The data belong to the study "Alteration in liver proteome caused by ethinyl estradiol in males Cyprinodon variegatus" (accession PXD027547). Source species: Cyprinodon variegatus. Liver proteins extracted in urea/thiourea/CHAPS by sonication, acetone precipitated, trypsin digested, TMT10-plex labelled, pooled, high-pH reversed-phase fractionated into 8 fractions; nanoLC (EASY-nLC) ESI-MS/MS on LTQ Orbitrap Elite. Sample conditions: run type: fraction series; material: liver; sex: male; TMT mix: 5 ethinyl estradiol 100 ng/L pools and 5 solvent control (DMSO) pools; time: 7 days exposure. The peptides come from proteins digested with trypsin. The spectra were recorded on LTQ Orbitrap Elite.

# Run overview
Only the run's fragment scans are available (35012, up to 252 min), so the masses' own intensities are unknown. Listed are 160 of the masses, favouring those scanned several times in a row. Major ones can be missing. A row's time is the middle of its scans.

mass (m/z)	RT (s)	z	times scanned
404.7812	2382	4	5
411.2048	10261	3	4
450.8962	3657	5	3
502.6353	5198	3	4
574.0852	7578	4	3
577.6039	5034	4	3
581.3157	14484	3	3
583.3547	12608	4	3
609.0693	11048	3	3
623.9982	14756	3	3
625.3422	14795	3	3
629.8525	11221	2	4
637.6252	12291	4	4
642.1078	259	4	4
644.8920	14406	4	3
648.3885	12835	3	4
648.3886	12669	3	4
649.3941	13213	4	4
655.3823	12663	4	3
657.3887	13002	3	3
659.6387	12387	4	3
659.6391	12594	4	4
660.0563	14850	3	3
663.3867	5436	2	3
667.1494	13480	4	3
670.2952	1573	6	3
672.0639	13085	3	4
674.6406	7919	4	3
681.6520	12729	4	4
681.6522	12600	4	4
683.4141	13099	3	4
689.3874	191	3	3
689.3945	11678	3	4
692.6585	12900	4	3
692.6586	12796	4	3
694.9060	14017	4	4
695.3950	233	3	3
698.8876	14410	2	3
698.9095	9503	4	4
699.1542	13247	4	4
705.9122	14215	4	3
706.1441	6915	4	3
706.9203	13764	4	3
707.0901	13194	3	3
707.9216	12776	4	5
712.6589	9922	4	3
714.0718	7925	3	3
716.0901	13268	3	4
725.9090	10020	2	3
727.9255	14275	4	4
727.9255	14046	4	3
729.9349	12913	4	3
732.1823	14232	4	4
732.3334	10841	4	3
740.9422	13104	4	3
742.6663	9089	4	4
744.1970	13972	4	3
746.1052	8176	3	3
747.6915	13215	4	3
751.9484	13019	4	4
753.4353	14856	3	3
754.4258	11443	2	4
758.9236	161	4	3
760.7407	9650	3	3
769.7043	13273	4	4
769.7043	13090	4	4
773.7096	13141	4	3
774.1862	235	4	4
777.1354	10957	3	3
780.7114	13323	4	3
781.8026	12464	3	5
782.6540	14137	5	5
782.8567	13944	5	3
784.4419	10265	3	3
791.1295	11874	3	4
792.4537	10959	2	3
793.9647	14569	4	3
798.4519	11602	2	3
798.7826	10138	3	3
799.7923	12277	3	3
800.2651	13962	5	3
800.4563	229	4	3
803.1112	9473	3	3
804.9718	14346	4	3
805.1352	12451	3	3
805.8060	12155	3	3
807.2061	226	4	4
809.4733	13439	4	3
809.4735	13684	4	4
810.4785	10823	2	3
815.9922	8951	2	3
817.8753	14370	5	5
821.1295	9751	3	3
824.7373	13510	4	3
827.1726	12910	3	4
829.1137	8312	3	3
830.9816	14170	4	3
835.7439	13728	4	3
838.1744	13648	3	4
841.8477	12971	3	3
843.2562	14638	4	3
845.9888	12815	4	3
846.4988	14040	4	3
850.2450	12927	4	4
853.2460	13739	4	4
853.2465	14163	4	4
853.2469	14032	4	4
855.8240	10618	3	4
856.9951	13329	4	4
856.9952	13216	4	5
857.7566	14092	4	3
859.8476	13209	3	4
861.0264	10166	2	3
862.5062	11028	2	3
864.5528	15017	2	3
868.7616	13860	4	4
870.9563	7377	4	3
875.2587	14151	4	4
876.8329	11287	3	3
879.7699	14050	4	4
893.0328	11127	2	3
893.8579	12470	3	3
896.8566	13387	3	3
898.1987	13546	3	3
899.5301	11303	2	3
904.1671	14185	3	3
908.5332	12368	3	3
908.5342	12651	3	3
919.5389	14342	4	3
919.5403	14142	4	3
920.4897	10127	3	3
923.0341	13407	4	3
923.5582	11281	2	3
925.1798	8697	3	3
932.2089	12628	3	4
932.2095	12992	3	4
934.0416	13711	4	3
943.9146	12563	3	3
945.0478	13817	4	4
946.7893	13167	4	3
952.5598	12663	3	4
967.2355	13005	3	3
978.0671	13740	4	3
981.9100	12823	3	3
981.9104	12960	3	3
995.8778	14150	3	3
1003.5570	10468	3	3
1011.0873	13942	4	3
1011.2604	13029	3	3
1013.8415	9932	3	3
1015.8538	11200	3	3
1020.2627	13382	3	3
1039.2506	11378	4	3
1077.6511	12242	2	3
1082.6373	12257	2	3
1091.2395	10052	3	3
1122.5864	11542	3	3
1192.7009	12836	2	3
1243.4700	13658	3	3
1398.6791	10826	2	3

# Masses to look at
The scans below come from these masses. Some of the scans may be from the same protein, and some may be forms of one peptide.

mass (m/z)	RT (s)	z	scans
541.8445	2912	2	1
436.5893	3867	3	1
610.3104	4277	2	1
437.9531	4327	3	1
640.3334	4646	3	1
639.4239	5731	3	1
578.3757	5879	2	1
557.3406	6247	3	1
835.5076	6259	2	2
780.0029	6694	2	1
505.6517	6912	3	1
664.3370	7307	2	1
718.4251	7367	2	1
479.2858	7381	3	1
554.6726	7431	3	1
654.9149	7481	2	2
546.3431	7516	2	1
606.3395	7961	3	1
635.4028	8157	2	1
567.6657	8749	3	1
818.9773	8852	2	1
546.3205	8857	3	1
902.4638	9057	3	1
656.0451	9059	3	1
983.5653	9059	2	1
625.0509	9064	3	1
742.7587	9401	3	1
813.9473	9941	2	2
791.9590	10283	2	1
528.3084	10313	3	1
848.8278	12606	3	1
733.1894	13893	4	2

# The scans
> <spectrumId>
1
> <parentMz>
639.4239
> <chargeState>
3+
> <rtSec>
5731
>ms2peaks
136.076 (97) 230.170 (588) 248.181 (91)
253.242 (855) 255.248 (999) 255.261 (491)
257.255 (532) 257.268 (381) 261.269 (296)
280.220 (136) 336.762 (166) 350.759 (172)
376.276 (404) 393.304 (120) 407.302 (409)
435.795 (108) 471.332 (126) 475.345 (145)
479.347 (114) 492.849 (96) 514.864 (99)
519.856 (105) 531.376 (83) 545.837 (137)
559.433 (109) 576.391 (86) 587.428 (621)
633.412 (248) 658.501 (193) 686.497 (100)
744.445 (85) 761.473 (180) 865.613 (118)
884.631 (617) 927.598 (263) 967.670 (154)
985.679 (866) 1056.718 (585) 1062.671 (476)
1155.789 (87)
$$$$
Best hit: [TMT6plex]-K[TMT6plex]IIATAVQGTVK[TMT6plex] (0.99)
Source protein: Y-box binding protein 2 (A0A3Q2DPP5)
Peak assignments: [(376.276, "y1"), (475.345, "y2"), (576.391, "y3"), (633.412, "y4"), (761.473, "y5"), (587.428, "b1"), (350.759, "b2++"), (407.302, "b3++"), (884.631, "b4"), (985.679, "b5"), (1056.718, "b6"), (1155.789, "b7"), (744.445, "y5-NH3"), (967.670, "b5-H2O"), (519.856, "b6-H2O++"), (559.433, "a1"), (230.170, "cleaved tag")]

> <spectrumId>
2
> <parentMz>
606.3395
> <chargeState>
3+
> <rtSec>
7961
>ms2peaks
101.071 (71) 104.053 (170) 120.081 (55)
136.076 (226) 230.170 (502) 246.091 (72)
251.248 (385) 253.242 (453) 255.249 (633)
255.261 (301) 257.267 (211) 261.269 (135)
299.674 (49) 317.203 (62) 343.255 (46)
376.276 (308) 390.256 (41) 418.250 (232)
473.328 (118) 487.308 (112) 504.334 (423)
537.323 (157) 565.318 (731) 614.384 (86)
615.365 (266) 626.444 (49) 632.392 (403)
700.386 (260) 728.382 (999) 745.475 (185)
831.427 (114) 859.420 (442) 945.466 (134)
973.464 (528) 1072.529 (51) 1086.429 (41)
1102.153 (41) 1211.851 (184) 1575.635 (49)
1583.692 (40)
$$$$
Best hit: [TMT6plex]-STFYMNVLQQK[TMT6plex] (0.99)
Source protein: Coatomer subunit gamma (A0A3Q2E3N3)
Peak assignments: [(376.276, "y1"), (504.334, "y2"), (632.392, "y3"), (745.475, "y4"), (700.386, "y9++"), (317.203, "b1"), (418.250, "b2"), (565.318, "b3"), (728.382, "b4"), (859.420, "b5"), (973.464, "b6"), (1072.529, "b7"), (487.308, "y2-NH3"), (614.384, "y3-H2O"), (615.365, "y3-NH3"), (390.256, "a2"), (537.323, "a3"), (831.427, "a5"), (945.466, "a6"), (246.091, "int(MN)"), (101.071, "imm. Q"), (104.053, "imm. M"), (120.081, "imm. F"), (136.076, "imm. Y"), (230.170, "cleaved tag")]

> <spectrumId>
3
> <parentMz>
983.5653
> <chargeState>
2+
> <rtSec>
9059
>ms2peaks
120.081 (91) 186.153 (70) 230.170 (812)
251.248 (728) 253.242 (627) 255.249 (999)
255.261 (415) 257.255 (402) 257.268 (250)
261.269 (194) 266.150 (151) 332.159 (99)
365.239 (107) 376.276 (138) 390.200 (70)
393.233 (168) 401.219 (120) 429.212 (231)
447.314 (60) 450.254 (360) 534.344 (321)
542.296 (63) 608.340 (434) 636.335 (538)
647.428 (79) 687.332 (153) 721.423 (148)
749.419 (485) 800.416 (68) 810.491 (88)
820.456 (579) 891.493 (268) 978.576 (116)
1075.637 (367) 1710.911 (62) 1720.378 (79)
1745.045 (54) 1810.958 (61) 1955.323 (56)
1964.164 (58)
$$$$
Best hit: [TMT6plex]-YGWLAAPPAYISAK[TMT6plex] (0.99)
Source protein: 1,4-alpha-glucan branching enzyme (A0A3Q2GR33)
Peak assignments: [(376.276, "y1"), (447.314, "y2"), (534.344, "y3"), (647.428, "y4"), (810.491, "y5"), (978.576, "y7"), (1075.637, "y8"), (393.233, "b1"), (450.254, "b2"), (636.335, "b3"), (749.419, "b4"), (820.456, "b5"), (891.493, "b6"), (365.239, "a1"), (608.340, "a3"), (721.423, "a4"), (266.150, "int(APP)"), (332.159, "int(PAY)"), (429.212, "int(PPAY)"), (542.296, "int(PPAYI)"), (230.170, "cleaved tag")]

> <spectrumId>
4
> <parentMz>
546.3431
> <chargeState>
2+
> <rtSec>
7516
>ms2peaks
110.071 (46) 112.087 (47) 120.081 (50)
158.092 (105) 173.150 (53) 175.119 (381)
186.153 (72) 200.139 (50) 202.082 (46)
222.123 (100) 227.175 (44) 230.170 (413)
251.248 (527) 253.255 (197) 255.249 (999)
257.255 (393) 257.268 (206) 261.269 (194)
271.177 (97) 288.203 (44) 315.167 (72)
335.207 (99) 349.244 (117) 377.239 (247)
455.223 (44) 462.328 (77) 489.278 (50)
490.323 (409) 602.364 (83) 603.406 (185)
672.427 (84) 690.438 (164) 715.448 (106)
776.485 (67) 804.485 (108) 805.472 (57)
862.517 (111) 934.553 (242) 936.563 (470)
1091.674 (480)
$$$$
Best hit: [TMT6plex]-FLLSNLR (0.99)
Source protein: 1,4-alpha-glucan branching enzyme (A0A3Q2GR33)
Peak assignments: [(175.119, "y1"), (288.203, "y2"), (489.278, "y4"), (602.364, "y5"), (715.448, "y6"), (377.239, "b1"), (490.323, "b2"), (603.406, "b3"), (690.438, "b4"), (804.485, "b5"), (158.092, "y1-NH3"), (271.177, "y2-NH3"), (672.427, "b4-H2O"), (349.244, "a1"), (462.328, "a2"), (776.485, "a5"), (1091.674, "prec"), (315.167, "int(LSN)"), (112.087, "imm. R-NH3"), (120.081, "imm. F"), (230.170, "cleaved tag")]

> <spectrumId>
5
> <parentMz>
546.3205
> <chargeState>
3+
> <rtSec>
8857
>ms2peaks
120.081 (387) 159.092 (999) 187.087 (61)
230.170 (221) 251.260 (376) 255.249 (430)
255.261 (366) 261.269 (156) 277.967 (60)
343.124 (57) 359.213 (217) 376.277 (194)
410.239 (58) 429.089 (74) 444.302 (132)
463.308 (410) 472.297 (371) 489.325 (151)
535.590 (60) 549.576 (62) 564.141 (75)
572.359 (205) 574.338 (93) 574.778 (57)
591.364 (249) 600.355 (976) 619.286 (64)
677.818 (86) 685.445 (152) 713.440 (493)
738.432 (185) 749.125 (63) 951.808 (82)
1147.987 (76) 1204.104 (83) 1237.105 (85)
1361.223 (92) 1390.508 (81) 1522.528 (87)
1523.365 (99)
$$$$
Best hit: [TMT6plex]-EIQLWFQSK[TMT6plex] (0.99)
Source protein: Nucleoside diphosphate kinase (A0A3Q2DTG4)
Peak assignments: [(376.277, "y1"), (463.308, "y2"), (591.364, "y3"), (738.432, "y4"), (359.213, "b1"), (472.297, "b2"), (600.355, "b3"), (713.440, "b4"), (574.338, "y3-NH3"), (444.302, "a2"), (572.359, "a3"), (685.445, "a4"), (120.081, "imm. F"), (159.092, "imm. W"), (230.170, "cleaved tag")]

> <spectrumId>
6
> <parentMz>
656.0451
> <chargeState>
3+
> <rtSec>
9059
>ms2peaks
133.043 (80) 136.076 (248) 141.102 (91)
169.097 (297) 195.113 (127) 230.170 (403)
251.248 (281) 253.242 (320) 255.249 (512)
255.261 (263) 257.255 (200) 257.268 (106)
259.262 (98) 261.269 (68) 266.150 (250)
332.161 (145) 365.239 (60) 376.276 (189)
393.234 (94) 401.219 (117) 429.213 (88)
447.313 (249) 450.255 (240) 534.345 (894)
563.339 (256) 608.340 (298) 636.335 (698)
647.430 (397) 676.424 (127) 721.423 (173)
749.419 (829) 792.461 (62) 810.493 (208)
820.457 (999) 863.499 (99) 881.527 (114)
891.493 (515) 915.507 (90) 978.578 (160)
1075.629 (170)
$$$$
The same neutral mass as scan 3, in a different charge state and at about the same time. Shared peaks include that scan's b6, y1, y2, y3, y4, y5, y7 and y8.
Best hit: [TMT6plex]-YGWLAAPPAYISAK[TMT6plex] (0.99)
Source protein: 1,4-alpha-glucan branching enzyme (A0A3Q2GR33)
Peak assignments: [(376.276, "y1"), (447.313, "y2"), (534.345, "y3"), (647.430, "y4"), (810.493, "y5"), (881.527, "y6"), (978.578, "y7"), (1075.629, "y8"), (393.234, "b1"), (450.255, "b2"), (636.335, "b3"), (749.419, "b4"), (820.457, "b5"), (891.493, "b6"), (365.239, "a1"), (608.340, "a3"), (721.423, "a4"), (792.461, "a5"), (863.499, "a6"), (141.102, "int(AP-CO)"), (169.097, "int(AP)"), (195.113, "int(PP)"), (266.150, "int(APP)"), (332.161, "int(PAY)"), (429.213, "int(PPAY)"), (136.076, "imm. Y"), (230.170, "cleaved tag")]

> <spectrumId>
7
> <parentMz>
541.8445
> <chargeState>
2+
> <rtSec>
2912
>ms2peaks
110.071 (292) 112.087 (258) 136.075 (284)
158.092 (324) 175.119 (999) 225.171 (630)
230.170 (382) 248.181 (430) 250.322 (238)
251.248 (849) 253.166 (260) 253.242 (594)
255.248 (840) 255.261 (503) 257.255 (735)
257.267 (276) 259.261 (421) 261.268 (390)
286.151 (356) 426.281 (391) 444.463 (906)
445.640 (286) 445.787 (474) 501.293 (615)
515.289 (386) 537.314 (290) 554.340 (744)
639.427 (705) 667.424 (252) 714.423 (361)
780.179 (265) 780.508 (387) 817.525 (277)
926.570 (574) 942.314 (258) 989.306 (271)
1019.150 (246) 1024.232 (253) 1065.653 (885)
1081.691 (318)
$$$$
Best hit: RLVGQIIQR (0.99)
Source protein: Nucleoside diphosphate kinase (A0A3Q2DTG4)
Peak assignments: [(175.119, "y1"), (714.423, "y6"), (926.570, "y8"), (426.281, "b4"), (554.340, "b5"), (667.424, "b6"), (780.508, "b7"), (158.092, "y1-NH3"), (286.151, "y2-NH3"), (253.166, "b2-NH3"), (537.314, "b5-NH3"), (639.427, "a6"), (112.087, "imm. R-NH3")]

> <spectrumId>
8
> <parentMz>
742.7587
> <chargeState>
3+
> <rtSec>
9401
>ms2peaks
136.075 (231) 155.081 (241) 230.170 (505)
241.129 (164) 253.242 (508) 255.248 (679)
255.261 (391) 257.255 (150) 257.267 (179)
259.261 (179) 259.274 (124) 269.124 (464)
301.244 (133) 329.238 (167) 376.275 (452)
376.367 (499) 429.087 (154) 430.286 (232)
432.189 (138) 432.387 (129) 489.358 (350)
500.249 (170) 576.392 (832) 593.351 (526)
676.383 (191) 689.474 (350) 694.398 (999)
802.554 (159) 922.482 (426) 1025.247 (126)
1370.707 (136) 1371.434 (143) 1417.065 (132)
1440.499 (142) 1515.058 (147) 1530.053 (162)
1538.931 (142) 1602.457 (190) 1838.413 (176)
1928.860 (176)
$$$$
Best hit: [TMT6plex]-VTYTPMAPGNYLISIK[TMT6plex] (0.99)
Source protein: Filamin C, gamma b (actin binding protein 280) (A0A3Q2CV00)
Peak assignments: [(376.275, "y1"), (489.358, "y2"), (576.392, "y3"), (689.474, "y4"), (802.554, "y5"), (329.238, "b1"), (430.286, "b2"), (593.351, "b3"), (694.398, "b4"), (922.482, "b6"), (676.383, "b4-H2O"), (301.244, "a1"), (155.081, "int(PG)"), (269.124, "int(PGN)"), (432.189, "int(PGNY)"), (136.075, "imm. Y"), (230.170, "cleaved tag")]

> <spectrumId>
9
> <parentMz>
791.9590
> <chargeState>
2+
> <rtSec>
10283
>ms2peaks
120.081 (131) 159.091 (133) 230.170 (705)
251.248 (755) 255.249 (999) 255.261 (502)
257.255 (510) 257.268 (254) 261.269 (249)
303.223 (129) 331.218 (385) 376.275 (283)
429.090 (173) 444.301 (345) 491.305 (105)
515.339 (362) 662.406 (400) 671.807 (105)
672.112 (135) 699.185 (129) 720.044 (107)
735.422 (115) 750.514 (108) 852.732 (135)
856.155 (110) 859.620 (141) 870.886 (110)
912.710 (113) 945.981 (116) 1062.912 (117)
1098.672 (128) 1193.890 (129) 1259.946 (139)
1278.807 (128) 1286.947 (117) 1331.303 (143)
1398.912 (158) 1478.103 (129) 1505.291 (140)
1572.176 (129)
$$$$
Best hit: [TMT6plex]-TLAFWLMDK[TMT6plex] (0.99)
Source protein: 1,4-alpha-glucan branching enzyme (A0A3Q2GR33)
Peak assignments: [(376.275, "y1"), (491.305, "y2"), (735.422, "y4"), (331.218, "b1"), (444.301, "b2"), (515.339, "b3"), (662.406, "b4"), (303.223, "a1"), (120.081, "imm. F"), (159.091, "imm. W"), (230.170, "cleaved tag")]

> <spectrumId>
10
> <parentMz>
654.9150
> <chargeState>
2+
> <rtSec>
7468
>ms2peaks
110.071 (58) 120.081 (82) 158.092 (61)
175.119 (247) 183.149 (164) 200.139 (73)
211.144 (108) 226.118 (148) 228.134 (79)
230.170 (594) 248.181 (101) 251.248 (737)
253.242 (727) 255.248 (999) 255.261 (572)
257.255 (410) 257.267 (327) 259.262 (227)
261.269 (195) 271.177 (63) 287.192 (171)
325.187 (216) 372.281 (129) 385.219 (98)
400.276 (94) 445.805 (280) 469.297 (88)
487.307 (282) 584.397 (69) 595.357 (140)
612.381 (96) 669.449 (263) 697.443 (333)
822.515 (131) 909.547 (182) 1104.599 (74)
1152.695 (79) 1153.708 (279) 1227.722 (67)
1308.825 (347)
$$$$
Best hit: [TMT6plex]-GISPIPINLR (0.99)
Source protein: Dynamin-2 (A0A3Q2C6A5)
Peak assignments: [(175.119, "y1"), (612.381, "y5"), (822.515, "y7"), (909.547, "y8"), (287.192, "b1"), (400.276, "b2"), (487.307, "b3"), (697.443, "b5"), (158.092, "y1-NH3"), (271.177, "y2-NH3"), (385.219, "y3-NH3"), (595.357, "y5-NH3"), (469.297, "b3-H2O"), (372.281, "a2"), (669.449, "a5"), (1308.825, "prec"), (325.187, "int(PIN)"), (230.170, "cleaved tag")]

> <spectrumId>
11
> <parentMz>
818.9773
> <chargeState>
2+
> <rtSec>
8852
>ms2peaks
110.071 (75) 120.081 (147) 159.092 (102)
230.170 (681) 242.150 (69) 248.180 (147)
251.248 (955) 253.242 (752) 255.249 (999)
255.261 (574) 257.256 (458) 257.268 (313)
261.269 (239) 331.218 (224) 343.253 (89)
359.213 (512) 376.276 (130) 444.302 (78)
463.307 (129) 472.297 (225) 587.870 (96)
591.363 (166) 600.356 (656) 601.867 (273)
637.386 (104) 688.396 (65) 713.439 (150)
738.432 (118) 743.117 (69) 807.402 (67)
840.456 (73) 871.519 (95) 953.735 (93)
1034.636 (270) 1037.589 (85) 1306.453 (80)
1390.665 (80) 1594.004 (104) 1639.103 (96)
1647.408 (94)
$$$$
Same neutral mass as scan 5, at another charge and at about the same time. Shared peaks include that scan's b1, b2, b3, b4, y1, y2, y3 and y4.
Best hit: [TMT6plex]-EIQLWFQSK[TMT6plex] (0.99)
Source protein: Nucleoside diphosphate kinase (A0A3Q2DTG4)
Peak assignments: [(376.276, "y1"), (463.307, "y2"), (591.363, "y3"), (738.432, "y4"), (1037.589, "y6"), (359.213, "b1"), (472.297, "b2"), (600.356, "b3"), (713.439, "b4"), (331.218, "a1"), (444.302, "a2"), (120.081, "imm. F"), (159.092, "imm. W"), (230.170, "cleaved tag")]

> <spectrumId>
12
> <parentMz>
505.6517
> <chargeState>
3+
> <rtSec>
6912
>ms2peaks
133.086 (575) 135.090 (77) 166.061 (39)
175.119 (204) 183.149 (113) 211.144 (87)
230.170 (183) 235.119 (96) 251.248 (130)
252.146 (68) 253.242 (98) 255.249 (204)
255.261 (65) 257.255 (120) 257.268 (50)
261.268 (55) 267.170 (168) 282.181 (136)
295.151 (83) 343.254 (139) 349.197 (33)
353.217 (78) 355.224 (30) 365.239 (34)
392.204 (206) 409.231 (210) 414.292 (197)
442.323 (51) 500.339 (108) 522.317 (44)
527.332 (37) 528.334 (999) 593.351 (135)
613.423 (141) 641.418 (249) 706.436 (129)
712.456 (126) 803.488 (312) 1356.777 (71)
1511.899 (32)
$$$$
Best hit: [TMT6plex]-LANIAPLAIPHR (0.99)
Source protein: Cytochrome P450 2K4-like (A0A3Q2DC04)
Peak assignments: [(175.119, "y1"), (409.231, "y3"), (522.317, "y4"), (593.351, "y5"), (706.436, "y6"), (803.488, "y7"), (343.254, "b1"), (414.292, "b2"), (528.334, "b3"), (641.418, "b4"), (712.456, "b5"), (295.151, "y2-NH3"), (392.204, "y3-NH3"), (500.339, "a3"), (613.423, "a4"), (183.149, "int(PL-CO)"), (211.144, "int(PL)"), (235.119, "int(PH)"), (282.181, "int(IAP)"), (353.217, "int(APLA)"), (230.170, "cleaved tag")]

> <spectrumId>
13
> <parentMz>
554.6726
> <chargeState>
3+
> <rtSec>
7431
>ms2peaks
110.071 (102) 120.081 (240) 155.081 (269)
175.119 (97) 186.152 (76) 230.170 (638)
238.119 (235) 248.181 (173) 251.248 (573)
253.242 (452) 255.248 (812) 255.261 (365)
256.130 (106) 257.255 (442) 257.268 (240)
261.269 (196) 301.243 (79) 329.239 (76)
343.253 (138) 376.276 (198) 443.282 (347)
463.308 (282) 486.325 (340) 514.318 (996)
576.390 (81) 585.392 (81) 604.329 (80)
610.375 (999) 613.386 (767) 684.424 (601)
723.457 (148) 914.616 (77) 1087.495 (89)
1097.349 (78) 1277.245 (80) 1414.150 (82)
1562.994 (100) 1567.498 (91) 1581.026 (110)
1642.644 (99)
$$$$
Best hit: [TMT6plex]-VNAVAPGTIFSK[TMT6plex] (0.99)
Source protein: Peroxisomal trans-2-enoyl-CoA reductase (A0A3Q2D9Y5)
Peak assignments: [(376.276, "y1"), (463.308, "y2"), (610.375, "y3"), (723.457, "y4"), (329.239, "b1"), (443.282, "b2"), (514.318, "b3"), (613.386, "b4"), (684.424, "b5"), (301.243, "a1"), (486.325, "a3"), (585.392, "a4"), (155.081, "int(PG)"), (238.119, "int(PGT-H2O)"), (256.130, "int(PGT)"), (120.081, "imm. F"), (230.170, "cleaved tag")]

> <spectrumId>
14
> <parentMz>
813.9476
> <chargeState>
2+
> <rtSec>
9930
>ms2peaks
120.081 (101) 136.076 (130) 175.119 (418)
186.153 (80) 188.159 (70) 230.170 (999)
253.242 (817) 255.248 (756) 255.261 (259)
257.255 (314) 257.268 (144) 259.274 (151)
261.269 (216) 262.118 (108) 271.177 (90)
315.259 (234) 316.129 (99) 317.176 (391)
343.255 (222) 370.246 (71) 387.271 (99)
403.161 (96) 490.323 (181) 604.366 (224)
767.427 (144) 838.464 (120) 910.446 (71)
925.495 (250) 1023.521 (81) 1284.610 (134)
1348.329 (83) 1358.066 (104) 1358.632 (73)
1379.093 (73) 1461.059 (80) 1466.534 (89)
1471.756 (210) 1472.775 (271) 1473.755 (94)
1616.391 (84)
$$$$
Best hit: [TMT6plex]-LFNYASWEVLR (0.99)
Source protein: 1,4-alpha-glucan branching enzyme (A0A3Q2GR33)
Peak assignments: [(175.119, "y1"), (387.271, "y3"), (1023.521, "y8"), (343.255, "b1"), (490.323, "b2"), (604.366, "b3"), (767.427, "b4"), (838.464, "b5"), (925.495, "b6"), (271.177, "y2-NH3"), (370.246, "y3-NH3"), (315.259, "a1"), (403.161, "int(SWE)"), (120.081, "imm. F"), (136.076, "imm. Y"), (230.170, "cleaved tag")]

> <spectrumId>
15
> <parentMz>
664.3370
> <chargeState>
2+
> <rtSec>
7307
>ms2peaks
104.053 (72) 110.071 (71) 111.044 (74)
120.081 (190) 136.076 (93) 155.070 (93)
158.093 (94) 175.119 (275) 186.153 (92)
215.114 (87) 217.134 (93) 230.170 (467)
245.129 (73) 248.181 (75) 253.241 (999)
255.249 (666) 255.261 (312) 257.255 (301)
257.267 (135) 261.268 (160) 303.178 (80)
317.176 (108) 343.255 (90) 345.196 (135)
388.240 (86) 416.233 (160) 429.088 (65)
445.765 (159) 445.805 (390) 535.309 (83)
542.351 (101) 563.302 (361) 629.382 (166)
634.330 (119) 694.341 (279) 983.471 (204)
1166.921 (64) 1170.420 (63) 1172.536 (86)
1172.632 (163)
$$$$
Best hit: [TMT6plex]-DAFMPFSAGR (0.99)
Source protein: Cytochrome P450 2K4-like (A0A3Q2DC04)
Peak assignments: [(175.119, "y1"), (303.178, "y3"), (634.330, "y6"), (983.471, "y9"), (345.196, "b1"), (416.233, "b2"), (563.302, "b3"), (694.341, "b4"), (158.093, "y1-NH3"), (215.114, "y2-NH3"), (388.240, "a2"), (535.309, "a3"), (104.053, "imm. M"), (120.081, "imm. F"), (230.170, "cleaved tag")]

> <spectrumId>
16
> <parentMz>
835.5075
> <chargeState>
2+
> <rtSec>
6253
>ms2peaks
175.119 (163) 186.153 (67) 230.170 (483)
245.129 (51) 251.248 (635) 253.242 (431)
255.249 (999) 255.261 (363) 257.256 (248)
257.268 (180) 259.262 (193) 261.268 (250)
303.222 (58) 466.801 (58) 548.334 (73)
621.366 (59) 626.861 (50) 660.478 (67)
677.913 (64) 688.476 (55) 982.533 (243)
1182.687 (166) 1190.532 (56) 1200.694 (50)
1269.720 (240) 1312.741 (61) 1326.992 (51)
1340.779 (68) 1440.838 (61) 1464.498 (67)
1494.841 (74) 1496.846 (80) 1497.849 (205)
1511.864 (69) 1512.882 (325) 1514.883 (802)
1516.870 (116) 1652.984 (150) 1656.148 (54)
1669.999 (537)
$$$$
Best hit: [TMT6plex]-TK[TMT6plex]PFYSSLLR (0.90)
Source protein: Nucleoside diphosphate kinase (A0A3Q2DTG4)
Peak assignments: [(175.119, "y1"), (982.533, "y8"), (688.476, "b2"), (548.334, "b5++"), (1182.687, "b6"), (1269.720, "b7"), (303.222, "a1"), (660.478, "a2"), (1669.999, "prec"), (230.170, "cleaved tag")]

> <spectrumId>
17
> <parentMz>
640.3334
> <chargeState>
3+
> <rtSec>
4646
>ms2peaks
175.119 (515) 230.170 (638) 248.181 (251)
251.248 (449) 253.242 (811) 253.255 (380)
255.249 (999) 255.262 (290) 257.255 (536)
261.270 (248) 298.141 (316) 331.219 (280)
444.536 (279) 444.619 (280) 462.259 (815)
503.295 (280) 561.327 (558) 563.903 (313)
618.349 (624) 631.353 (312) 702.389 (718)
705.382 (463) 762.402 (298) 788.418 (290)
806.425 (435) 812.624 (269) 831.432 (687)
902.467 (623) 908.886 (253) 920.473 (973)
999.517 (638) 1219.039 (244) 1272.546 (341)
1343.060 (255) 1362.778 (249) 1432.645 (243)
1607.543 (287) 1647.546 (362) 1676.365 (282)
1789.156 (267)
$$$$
Best hit: [TMT6plex]-TMVGSTNPAEAQAGTVR (0.99)
Source protein: Nucleoside diphosphate kinase (A0A3Q2DTG4)
Peak assignments: [(175.119, "y1"), (503.295, "y5"), (631.353, "y6"), (702.389, "y7"), (831.432, "y8"), (902.467, "y9"), (999.517, "y10"), (331.219, "b1"), (462.259, "b2"), (561.327, "b3"), (618.349, "b4"), (705.382, "b5"), (806.425, "b6"), (920.473, "b7"), (788.418, "b6-H2O"), (298.141, "int(PAE)"), (230.170, "cleaved tag")]

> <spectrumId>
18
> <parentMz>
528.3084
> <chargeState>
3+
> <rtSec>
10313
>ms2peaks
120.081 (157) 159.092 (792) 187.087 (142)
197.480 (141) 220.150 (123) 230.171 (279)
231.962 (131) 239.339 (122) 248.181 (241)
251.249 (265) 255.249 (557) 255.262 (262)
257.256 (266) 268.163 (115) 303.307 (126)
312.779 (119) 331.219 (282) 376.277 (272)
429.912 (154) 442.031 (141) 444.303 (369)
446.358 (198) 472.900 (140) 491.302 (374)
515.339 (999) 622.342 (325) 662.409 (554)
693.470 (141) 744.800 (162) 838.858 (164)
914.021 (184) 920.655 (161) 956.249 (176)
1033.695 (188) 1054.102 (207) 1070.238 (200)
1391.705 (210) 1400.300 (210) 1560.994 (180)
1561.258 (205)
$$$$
Same neutral mass as scan 9, at another charge and at about the same time. Recurring here: that scan's b1, b2, b3, b4, y1 and y2.
Best hit: [TMT6plex]-TLAFWLMDK[TMT6plex] (0.99)
Source protein: 1,4-alpha-glucan branching enzyme (A0A3Q2GR33)
Peak assignments: [(376.277, "y1"), (491.302, "y2"), (622.342, "y3"), (331.219, "b1"), (444.303, "b2"), (515.339, "b3"), (662.409, "b4"), (120.081, "imm. F"), (159.092, "imm. W"), (230.171, "cleaved tag")]

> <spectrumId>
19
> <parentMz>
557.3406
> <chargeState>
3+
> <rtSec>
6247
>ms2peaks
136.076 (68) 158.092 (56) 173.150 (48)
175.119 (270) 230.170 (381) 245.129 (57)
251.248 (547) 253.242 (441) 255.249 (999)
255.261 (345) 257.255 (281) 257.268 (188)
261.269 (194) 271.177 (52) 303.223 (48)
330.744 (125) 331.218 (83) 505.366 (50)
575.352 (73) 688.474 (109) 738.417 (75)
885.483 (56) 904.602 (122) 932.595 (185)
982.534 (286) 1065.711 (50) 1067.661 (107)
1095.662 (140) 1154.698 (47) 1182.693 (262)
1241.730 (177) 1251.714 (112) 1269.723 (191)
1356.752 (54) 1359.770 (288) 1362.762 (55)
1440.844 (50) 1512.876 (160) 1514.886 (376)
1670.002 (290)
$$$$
The same neutral mass as scan 16, in a different charge state and at about the same time. The peaks in common include scan 16's b2, b6, b7, y1 and y8.
Best hit: [TMT6plex]-TK[TMT6plex]PFYSSLLR (0.99)
Source protein: Nucleoside diphosphate kinase (A0A3Q2DTG4)
Peak assignments: [(175.119, "y1"), (575.352, "y5"), (738.417, "y6"), (885.483, "y7"), (982.534, "y8"), (331.218, "b1"), (688.474, "b2"), (932.595, "b4"), (1095.662, "b5"), (1182.693, "b6"), (1269.723, "b7"), (158.092, "y1-NH3"), (271.177, "y2-NH3"), (1251.714, "b7-H2O"), (303.223, "a1"), (904.602, "a4"), (1067.661, "a5"), (1154.698, "a6"), (1241.730, "a7"), (1670.002, "prec"), (136.076, "imm. Y"), (230.170, "cleaved tag")]

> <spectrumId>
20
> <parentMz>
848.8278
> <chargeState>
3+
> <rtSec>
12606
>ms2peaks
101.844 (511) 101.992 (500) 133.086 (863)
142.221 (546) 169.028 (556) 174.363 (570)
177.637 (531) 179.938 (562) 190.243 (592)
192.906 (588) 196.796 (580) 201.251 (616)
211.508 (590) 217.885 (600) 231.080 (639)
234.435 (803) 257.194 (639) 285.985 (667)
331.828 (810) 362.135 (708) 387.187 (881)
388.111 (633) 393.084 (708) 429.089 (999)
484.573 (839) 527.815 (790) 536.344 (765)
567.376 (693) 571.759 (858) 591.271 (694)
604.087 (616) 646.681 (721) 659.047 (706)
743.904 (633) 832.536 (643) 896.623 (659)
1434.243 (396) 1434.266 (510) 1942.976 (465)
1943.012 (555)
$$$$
Best hit: unidentified

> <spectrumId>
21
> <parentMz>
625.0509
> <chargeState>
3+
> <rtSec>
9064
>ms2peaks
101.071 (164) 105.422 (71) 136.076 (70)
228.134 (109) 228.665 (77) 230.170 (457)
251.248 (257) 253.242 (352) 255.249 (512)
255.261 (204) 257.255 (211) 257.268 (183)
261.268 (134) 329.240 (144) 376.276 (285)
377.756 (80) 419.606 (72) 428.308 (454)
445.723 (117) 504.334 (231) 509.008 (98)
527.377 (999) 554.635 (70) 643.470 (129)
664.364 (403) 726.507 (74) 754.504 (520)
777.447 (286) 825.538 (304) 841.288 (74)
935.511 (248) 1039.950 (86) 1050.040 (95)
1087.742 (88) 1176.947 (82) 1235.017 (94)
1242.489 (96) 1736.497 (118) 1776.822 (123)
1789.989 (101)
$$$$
Best hit: [TMT6plex]-VVVVQAISALC[Carbamidomethyl]QK[TMT6plex] (0.99)
Source protein: Coatomer subunit gamma (A0A3Q2E3N3)
Peak assignments: [(376.276, "y1"), (504.334, "y2"), (664.364, "y3"), (777.447, "y4"), (935.511, "y6"), (329.240, "b1"), (428.308, "b2"), (527.377, "b3"), (754.504, "b5"), (825.538, "b6"), (726.507, "a5"), (228.134, "int(VQ)"), (101.071, "imm. Q"), (230.170, "cleaved tag")]

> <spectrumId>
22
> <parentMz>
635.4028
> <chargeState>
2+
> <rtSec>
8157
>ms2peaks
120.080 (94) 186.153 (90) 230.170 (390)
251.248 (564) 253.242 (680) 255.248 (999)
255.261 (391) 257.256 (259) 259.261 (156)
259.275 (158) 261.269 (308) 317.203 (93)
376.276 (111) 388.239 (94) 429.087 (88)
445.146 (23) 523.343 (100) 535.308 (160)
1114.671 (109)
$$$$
Best hit: [TMT6plex]-SAFVLFK[TMT6plex] (0.90)
Source protein: RNA binding motif protein 12Bb (A0A3Q2GHC3)
Peak assignments: [(376.276, "y1"), (523.343, "y2"), (317.203, "b1"), (388.239, "b2"), (535.308, "b3"), (120.080, "imm. F"), (230.170, "cleaved tag")]

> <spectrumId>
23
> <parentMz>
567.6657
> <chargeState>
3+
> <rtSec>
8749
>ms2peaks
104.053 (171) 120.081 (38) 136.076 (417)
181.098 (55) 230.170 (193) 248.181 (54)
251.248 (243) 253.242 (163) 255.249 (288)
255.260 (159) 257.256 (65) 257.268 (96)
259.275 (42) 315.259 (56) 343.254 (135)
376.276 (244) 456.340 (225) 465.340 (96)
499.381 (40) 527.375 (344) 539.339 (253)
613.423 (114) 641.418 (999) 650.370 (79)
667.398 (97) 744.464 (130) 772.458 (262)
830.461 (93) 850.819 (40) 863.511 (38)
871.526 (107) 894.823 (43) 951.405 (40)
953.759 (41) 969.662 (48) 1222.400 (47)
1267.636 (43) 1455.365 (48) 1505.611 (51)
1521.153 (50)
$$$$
Best hit: [TMT6plex]-LLANMVYQYK[TMT6plex] (0.99)
Source protein: Proteasome subunit beta type-5 (A0A3Q2DTE9)
Peak assignments: [(376.276, "y1"), (539.339, "y2"), (667.398, "y3"), (830.461, "y4"), (343.254, "b1"), (456.340, "b2"), (527.375, "b3"), (641.418, "b4"), (772.458, "b5"), (871.526, "b6"), (650.370, "y3-NH3"), (315.259, "a1"), (499.381, "a3"), (613.423, "a4"), (744.464, "a5"), (104.053, "imm. M"), (136.076, "imm. Y"), (230.170, "cleaved tag")]

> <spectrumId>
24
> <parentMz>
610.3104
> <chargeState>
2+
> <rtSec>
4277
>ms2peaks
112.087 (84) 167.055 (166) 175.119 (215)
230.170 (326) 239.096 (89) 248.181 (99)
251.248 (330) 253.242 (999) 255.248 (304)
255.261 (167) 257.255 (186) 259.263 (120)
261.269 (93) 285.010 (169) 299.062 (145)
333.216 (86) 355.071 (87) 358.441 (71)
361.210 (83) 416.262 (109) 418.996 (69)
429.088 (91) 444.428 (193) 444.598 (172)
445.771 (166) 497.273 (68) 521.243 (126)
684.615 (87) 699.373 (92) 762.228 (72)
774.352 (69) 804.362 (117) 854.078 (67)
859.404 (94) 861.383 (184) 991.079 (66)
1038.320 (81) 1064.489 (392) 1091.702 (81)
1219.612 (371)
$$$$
Best hit: [TMT6plex]-MC[Carbamidomethyl]PGEGLAR (0.99)
Source protein: Cytochrome P450 2K4-like (A0A3Q2DC04)
Peak assignments: [(175.119, "y1"), (416.262, "y4"), (699.373, "y7"), (859.404, "y8"), (361.210, "b1"), (521.243, "b2"), (804.362, "b5"), (861.383, "b6"), (333.216, "a1"), (1219.612, "prec"), (112.087, "imm. R-NH3"), (230.170, "cleaved tag")]

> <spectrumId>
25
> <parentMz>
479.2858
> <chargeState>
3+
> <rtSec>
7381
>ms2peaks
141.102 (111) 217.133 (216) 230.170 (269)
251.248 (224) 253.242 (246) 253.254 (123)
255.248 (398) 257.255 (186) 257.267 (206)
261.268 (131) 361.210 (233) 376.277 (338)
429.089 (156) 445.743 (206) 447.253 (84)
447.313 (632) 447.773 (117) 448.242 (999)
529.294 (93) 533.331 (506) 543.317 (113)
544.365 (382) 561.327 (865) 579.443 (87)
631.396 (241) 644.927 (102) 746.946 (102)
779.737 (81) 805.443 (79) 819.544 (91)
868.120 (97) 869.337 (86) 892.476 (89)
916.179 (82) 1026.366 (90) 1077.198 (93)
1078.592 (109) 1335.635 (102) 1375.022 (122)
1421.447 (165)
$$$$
Best hit: [TMT6plex]-MSIPFSPAK[TMT6plex] (0.99)
Source protein: Peroxisomal trans-2-enoyl-CoA reductase (A0A3Q2D9Y5)
Peak assignments: [(376.277, "y1"), (447.313, "y2"), (544.365, "y3"), (631.396, "y4"), (361.210, "b1"), (448.242, "b2"), (561.327, "b3"), (805.443, "b5"), (892.476, "b6"), (543.317, "b3-H2O"), (533.331, "a3"), (230.170, "cleaved tag")]

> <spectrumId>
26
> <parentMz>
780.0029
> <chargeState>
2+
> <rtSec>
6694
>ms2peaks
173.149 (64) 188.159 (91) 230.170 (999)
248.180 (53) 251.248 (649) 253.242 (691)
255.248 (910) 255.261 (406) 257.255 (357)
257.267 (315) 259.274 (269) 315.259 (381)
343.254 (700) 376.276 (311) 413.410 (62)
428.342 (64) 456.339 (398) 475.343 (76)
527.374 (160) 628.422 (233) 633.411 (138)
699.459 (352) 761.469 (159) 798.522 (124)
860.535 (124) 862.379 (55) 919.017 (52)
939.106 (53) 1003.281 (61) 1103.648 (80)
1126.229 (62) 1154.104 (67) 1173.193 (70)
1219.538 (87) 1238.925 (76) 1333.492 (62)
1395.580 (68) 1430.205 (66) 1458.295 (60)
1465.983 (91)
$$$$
Compared with scan 1, this peptide measures about 357.26 Da lighter. The peaks in common include scan 1's y1, y2, y4 and y5. Shifted by that mass: scan 1's b4 to 527.374 (b3 here), b5 to 628.422 (b4 here), b6 to 699.459 (b5 here), b7 to 798.522 (b6 here).
Best hit: [TMT6plex]-IIATAVQGTVK[TMT6plex] (0.99)
Source protein: Y-box binding protein 2 (A0A3Q2DPP5)
Peak assignments: [(376.276, "y1"), (475.343, "y2"), (633.411, "y4"), (761.469, "y5"), (860.535, "y6"), (1103.648, "y9"), (343.254, "b1"), (456.339, "b2"), (527.374, "b3"), (628.422, "b4"), (699.459, "b5"), (798.522, "b6"), (315.259, "a1"), (428.342, "a2"), (230.170, "cleaved tag")]

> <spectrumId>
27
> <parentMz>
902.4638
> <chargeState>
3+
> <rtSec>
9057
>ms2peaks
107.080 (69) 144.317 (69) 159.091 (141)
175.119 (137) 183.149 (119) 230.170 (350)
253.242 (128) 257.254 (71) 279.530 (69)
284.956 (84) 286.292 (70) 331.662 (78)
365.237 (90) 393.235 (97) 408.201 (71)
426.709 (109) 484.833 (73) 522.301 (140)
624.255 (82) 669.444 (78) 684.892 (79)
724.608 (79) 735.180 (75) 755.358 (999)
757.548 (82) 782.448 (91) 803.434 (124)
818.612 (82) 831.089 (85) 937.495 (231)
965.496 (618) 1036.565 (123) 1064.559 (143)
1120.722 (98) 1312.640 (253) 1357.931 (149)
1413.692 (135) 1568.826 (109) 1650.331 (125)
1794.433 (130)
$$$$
Best hit: [TMT6plex]-YMSSGPLVVMVWEGHNVVQTSR (0.90)
Source protein: Nucleoside diphosphate kinase (A0A3Q2DTG4)
Peak assignments: [(175.119, "y1"), (803.434, "y7"), (1312.640, "y11"), (393.235, "b1"), (755.358, "b5"), (965.496, "b7"), (1064.559, "b8"), (365.237, "a1"), (937.495, "a7"), (1036.565, "a8"), (408.201, "int(GHNV)"), (159.091, "imm. W"), (230.170, "cleaved tag")]

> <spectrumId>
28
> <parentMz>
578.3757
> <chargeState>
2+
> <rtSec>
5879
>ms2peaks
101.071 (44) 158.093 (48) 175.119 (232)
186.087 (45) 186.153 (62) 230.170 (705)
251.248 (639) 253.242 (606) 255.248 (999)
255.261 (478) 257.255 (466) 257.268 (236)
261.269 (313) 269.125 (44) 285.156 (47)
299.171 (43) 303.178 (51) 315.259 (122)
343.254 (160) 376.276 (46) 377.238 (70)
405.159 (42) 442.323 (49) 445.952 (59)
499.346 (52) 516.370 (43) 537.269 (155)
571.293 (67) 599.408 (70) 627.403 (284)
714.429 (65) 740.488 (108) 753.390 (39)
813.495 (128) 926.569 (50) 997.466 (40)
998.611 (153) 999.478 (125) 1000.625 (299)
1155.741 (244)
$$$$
Relative to scan 7, the neutral mass is about 73.06 Da heavier. Shared peaks include scan 7's y1 and y6. Shifted by that mass: that scan's b4 to 499.346 (b3 here), b5 to 627.403 (b4 here), b6 to 740.488 (b5 here).
Best hit: [TMT6plex]-LVGQIIQR (0.99)
Source protein: Nucleoside diphosphate kinase (A0A3Q2DTG4)
Peak assignments: [(175.119, "y1"), (303.178, "y2"), (714.429, "y6"), (813.495, "y7"), (343.254, "b1"), (442.323, "b2"), (499.346, "b3"), (627.403, "b4"), (740.488, "b5"), (158.093, "y1-NH3"), (315.259, "a1"), (599.408, "a4"), (1155.741, "prec"), (101.071, "imm. Q"), (230.170, "cleaved tag")]

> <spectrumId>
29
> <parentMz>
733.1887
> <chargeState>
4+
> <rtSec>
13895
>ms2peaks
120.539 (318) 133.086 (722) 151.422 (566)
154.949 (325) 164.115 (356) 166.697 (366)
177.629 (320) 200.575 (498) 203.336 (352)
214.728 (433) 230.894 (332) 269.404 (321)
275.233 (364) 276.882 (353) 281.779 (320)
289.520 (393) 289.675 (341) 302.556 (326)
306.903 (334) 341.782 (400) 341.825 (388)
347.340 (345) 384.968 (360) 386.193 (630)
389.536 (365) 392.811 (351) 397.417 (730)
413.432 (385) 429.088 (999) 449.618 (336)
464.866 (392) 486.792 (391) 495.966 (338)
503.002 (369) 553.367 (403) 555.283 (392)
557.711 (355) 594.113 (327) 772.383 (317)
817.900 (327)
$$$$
Best hit: unassigned

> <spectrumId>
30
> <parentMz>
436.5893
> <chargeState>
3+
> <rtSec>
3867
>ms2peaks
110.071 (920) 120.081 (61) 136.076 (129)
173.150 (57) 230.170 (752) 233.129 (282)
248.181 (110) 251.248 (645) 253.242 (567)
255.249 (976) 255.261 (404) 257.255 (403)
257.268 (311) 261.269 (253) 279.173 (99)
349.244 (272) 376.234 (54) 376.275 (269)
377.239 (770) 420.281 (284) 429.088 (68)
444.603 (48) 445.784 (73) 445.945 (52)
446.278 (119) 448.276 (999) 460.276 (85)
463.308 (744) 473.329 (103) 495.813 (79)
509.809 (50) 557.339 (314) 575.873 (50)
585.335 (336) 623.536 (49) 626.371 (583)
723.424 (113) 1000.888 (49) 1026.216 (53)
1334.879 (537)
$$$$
Best hit: [TMT6plex]-FAHPYSK[TMT6plex] (0.99)
Source protein: 1,4-alpha-glucan branching enzyme (A0A3Q2GR33)
Peak assignments: [(376.275, "y1"), (463.308, "y2"), (626.371, "y3"), (723.424, "y4"), (377.239, "b1"), (448.276, "b2"), (585.335, "b3"), (446.278, "y2-NH3"), (349.244, "a1"), (420.281, "a2"), (557.339, "a3"), (110.071, "imm. H"), (120.081, "imm. F"), (136.076, "imm. Y"), (230.170, "cleaved tag")]

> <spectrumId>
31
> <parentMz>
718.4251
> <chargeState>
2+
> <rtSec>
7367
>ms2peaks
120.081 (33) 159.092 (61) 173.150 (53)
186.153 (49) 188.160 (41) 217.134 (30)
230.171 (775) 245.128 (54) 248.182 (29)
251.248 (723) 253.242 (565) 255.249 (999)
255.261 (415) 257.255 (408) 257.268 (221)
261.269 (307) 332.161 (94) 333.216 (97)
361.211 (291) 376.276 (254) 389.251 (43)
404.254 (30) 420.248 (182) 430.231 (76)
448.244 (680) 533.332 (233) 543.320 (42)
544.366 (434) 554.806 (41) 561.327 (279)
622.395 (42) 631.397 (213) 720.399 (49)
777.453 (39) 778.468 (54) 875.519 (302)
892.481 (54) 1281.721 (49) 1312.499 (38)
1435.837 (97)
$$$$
The same neutral mass as scan 25, at another charge and at about the same time. Recurring here: that scan's b1, b2, b3, b6, y1, y3 and y4.
Best hit: [TMT6plex]-MSIPFSPAK[TMT6plex] (0.99)
Source protein: Peroxisomal trans-2-enoyl-CoA reductase (A0A3Q2D9Y5)
Peak assignments: [(376.276, "y1"), (544.366, "y3"), (631.397, "y4"), (778.468, "y5"), (875.519, "y6"), (361.211, "b1"), (448.244, "b2"), (561.327, "b3"), (892.481, "b6"), (430.231, "b2-H2O"), (543.320, "b3-H2O"), (333.216, "a1"), (420.248, "a2"), (533.332, "a3"), (1435.837, "prec"), (332.161, "int(PFS)"), (120.081, "imm. F"), (230.171, "cleaved tag")]

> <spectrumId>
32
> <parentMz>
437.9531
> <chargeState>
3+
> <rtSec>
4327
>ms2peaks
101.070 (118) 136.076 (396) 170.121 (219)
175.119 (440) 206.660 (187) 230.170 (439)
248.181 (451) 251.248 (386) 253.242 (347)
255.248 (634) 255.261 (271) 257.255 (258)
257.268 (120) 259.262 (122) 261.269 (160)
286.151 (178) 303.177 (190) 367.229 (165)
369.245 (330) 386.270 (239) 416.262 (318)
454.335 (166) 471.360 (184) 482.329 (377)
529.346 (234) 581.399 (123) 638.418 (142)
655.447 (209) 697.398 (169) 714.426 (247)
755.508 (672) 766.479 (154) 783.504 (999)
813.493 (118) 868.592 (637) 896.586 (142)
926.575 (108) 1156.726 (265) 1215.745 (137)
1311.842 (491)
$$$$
Relative to scan 7, this peptide measures about 229.16 Da heavier. Shared peaks include that scan's y1, y6 and y8. Moved by the same mass: scan 7's b4 to 655.447, b5 to 783.504, b6 to 896.586.
Best hit: [TMT6plex]-RLVGQIIQR (0.99)
Source protein: Nucleoside diphosphate kinase (A0A3Q2DTG4)
Peak assignments: [(175.119, "y1"), (303.177, "y2"), (416.262, "y3"), (529.346, "y4"), (714.426, "y6"), (813.493, "y7"), (926.575, "y8"), (386.270, "b1"), (655.447, "b4"), (783.504, "b5"), (896.586, "b6"), (286.151, "y2-NH3"), (697.398, "y6-NH3"), (482.329, "b2-NH3"), (581.399, "b3-NH3"), (638.418, "b4-NH3"), (766.479, "b5-NH3"), (471.360, "a2"), (755.508, "a5"), (868.592, "a6"), (1311.842, "prec"), (101.070, "imm. Q"), (230.170, "cleaved tag")]

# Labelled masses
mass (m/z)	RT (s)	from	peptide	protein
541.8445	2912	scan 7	RLVGQIIQR	Nucleoside diphosphate kinase (A0A3Q2DTG4)
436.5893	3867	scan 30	[TMT6plex]-FAHPYSK[TMT6plex]	1,4-alpha-glucan branching enzyme (A0A3Q2GR33)
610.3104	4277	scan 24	[TMT6plex]-MC[Carbamidomethyl]PGEGLAR	Cytochrome P450 2K4-like (A0A3Q2DC04)
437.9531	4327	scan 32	[TMT6plex]-RLVGQIIQR	Nucleoside diphosphate kinase (A0A3Q2DTG4)
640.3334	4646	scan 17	[TMT6plex]-TMVGSTNPAEAQAGTVR	Nucleoside diphosphate kinase (A0A3Q2DTG4)
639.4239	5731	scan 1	[TMT6plex]-K[TMT6plex]IIATAVQGTVK[TMT6plex]	Y-box binding protein 2 (A0A3Q2DPP5)
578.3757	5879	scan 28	[TMT6plex]-LVGQIIQR	Nucleoside diphosphate kinase (A0A3Q2DTG4)
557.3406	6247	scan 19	[TMT6plex]-TK[TMT6plex]PFYSSLLR	Nucleoside diphosphate kinase (A0A3Q2DTG4)
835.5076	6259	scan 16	[TMT6plex]-TK[TMT6plex]PFYSSLLR	Nucleoside diphosphate kinase (A0A3Q2DTG4)
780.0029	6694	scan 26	[TMT6plex]-IIATAVQGTVK[TMT6plex]	Y-box binding protein 2 (A0A3Q2DPP5)
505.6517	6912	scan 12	[TMT6plex]-LANIAPLAIPHR	Cytochrome P450 2K4-like (A0A3Q2DC04)
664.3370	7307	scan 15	[TMT6plex]-DAFMPFSAGR	Cytochrome P450 2K4-like (A0A3Q2DC04)
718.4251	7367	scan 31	[TMT6plex]-MSIPFSPAK[TMT6plex]	Peroxisomal trans-2-enoyl-CoA reductase (A0A3Q2D9Y5)
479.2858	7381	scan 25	[TMT6plex]-MSIPFSPAK[TMT6plex]	Peroxisomal trans-2-enoyl-CoA reductase (A0A3Q2D9Y5)
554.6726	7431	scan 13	[TMT6plex]-VNAVAPGTIFSK[TMT6plex]	Peroxisomal trans-2-enoyl-CoA reductase (A0A3Q2D9Y5)
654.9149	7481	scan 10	[TMT6plex]-GISPIPINLR	Dynamin-2 (A0A3Q2C6A5)
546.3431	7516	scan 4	[TMT6plex]-FLLSNLR	1,4-alpha-glucan branching enzyme (A0A3Q2GR33)
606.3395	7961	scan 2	[TMT6plex]-STFYMNVLQQK[TMT6plex]	Coatomer subunit gamma (A0A3Q2E3N3)
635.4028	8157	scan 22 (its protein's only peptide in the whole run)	[TMT6plex]-SAFVLFK[TMT6plex]	RNA binding motif protein 12Bb (A0A3Q2GHC3) (rests on one peptide)
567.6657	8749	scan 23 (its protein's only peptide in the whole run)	[TMT6plex]-LLANMVYQYK[TMT6plex]	Proteasome subunit beta type-5 (A0A3Q2DTE9) (rests on one peptide)
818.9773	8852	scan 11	[TMT6plex]-EIQLWFQSK[TMT6plex]	Nucleoside diphosphate kinase (A0A3Q2DTG4)
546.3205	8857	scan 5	[TMT6plex]-EIQLWFQSK[TMT6plex]	Nucleoside diphosphate kinase (A0A3Q2DTG4)
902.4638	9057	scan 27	[TMT6plex]-YMSSGPLVVMVWEGHNVVQTSR	Nucleoside diphosphate kinase (A0A3Q2DTG4)
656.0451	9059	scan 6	[TMT6plex]-YGWLAAPPAYISAK[TMT6plex]	1,4-alpha-glucan branching enzyme (A0A3Q2GR33)
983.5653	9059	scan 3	[TMT6plex]-YGWLAAPPAYISAK[TMT6plex]	1,4-alpha-glucan branching enzyme (A0A3Q2GR33)
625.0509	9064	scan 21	[TMT6plex]-VVVVQAISALC[Carbamidomethyl]QK[TMT6plex]	Coatomer subunit gamma (A0A3Q2E3N3)
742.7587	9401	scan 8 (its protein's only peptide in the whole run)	[TMT6plex]-VTYTPMAPGNYLISIK[TMT6plex]	Filamin C, gamma b (actin binding protein 280) (A0A3Q2CV00) (rests on one peptide)
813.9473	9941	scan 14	[TMT6plex]-LFNYASWEVLR	1,4-alpha-glucan branching enzyme (A0A3Q2GR33)
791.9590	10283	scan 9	[TMT6plex]-TLAFWLMDK[TMT6plex]	1,4-alpha-glucan branching enzyme (A0A3Q2GR33)
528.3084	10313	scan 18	[TMT6plex]-TLAFWLMDK[TMT6plex]	1,4-alpha-glucan branching enzyme (A0A3Q2GR33)
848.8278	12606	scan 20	unlabelled	-
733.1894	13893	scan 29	unlabelled	-

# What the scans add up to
- Scans 1 and 26: 2 peptides of Y-box binding protein 2 (A0A3Q2DPP5). These scans cover residues 24-35 of its 331 residues.
- Scans 2 and 21: 2 peptides of Coatomer subunit gamma (A0A3Q2E3N3). These scans cover residues 256-268 and 407-417 of its 723 residues.
- Scans 3, 4, 6, 9, 14, 18 and 30: 5 peptides of 1,4-alpha-glucan branching enzyme (A0A3Q2GR33). These scans cover residues 95-101, 311-328, 474-482 and 579-592 of its 680 residues.
- Scans 5, 7, 11, 16, 17, 19, 27, 28 and 32: 6 peptides of Nucleoside diphosphate kinase (A0A3Q2DTG4). These scans cover residues 63-71, 101-149 and 173-181 of its 197 residues.
- Scans 12, 15 and 24: 3 peptides of Cytochrome P450 2K4-like (A0A3Q2DC04). These scans cover residues 377-388, 442-451 and 453-461 of its 511 residues.
- Scans 13, 25 and 31: 2 peptides of Peroxisomal trans-2-enoyl-CoA reductase (A0A3Q2D9Y5). These scans cover residues 137-148 and 164-172 of its 243 residues.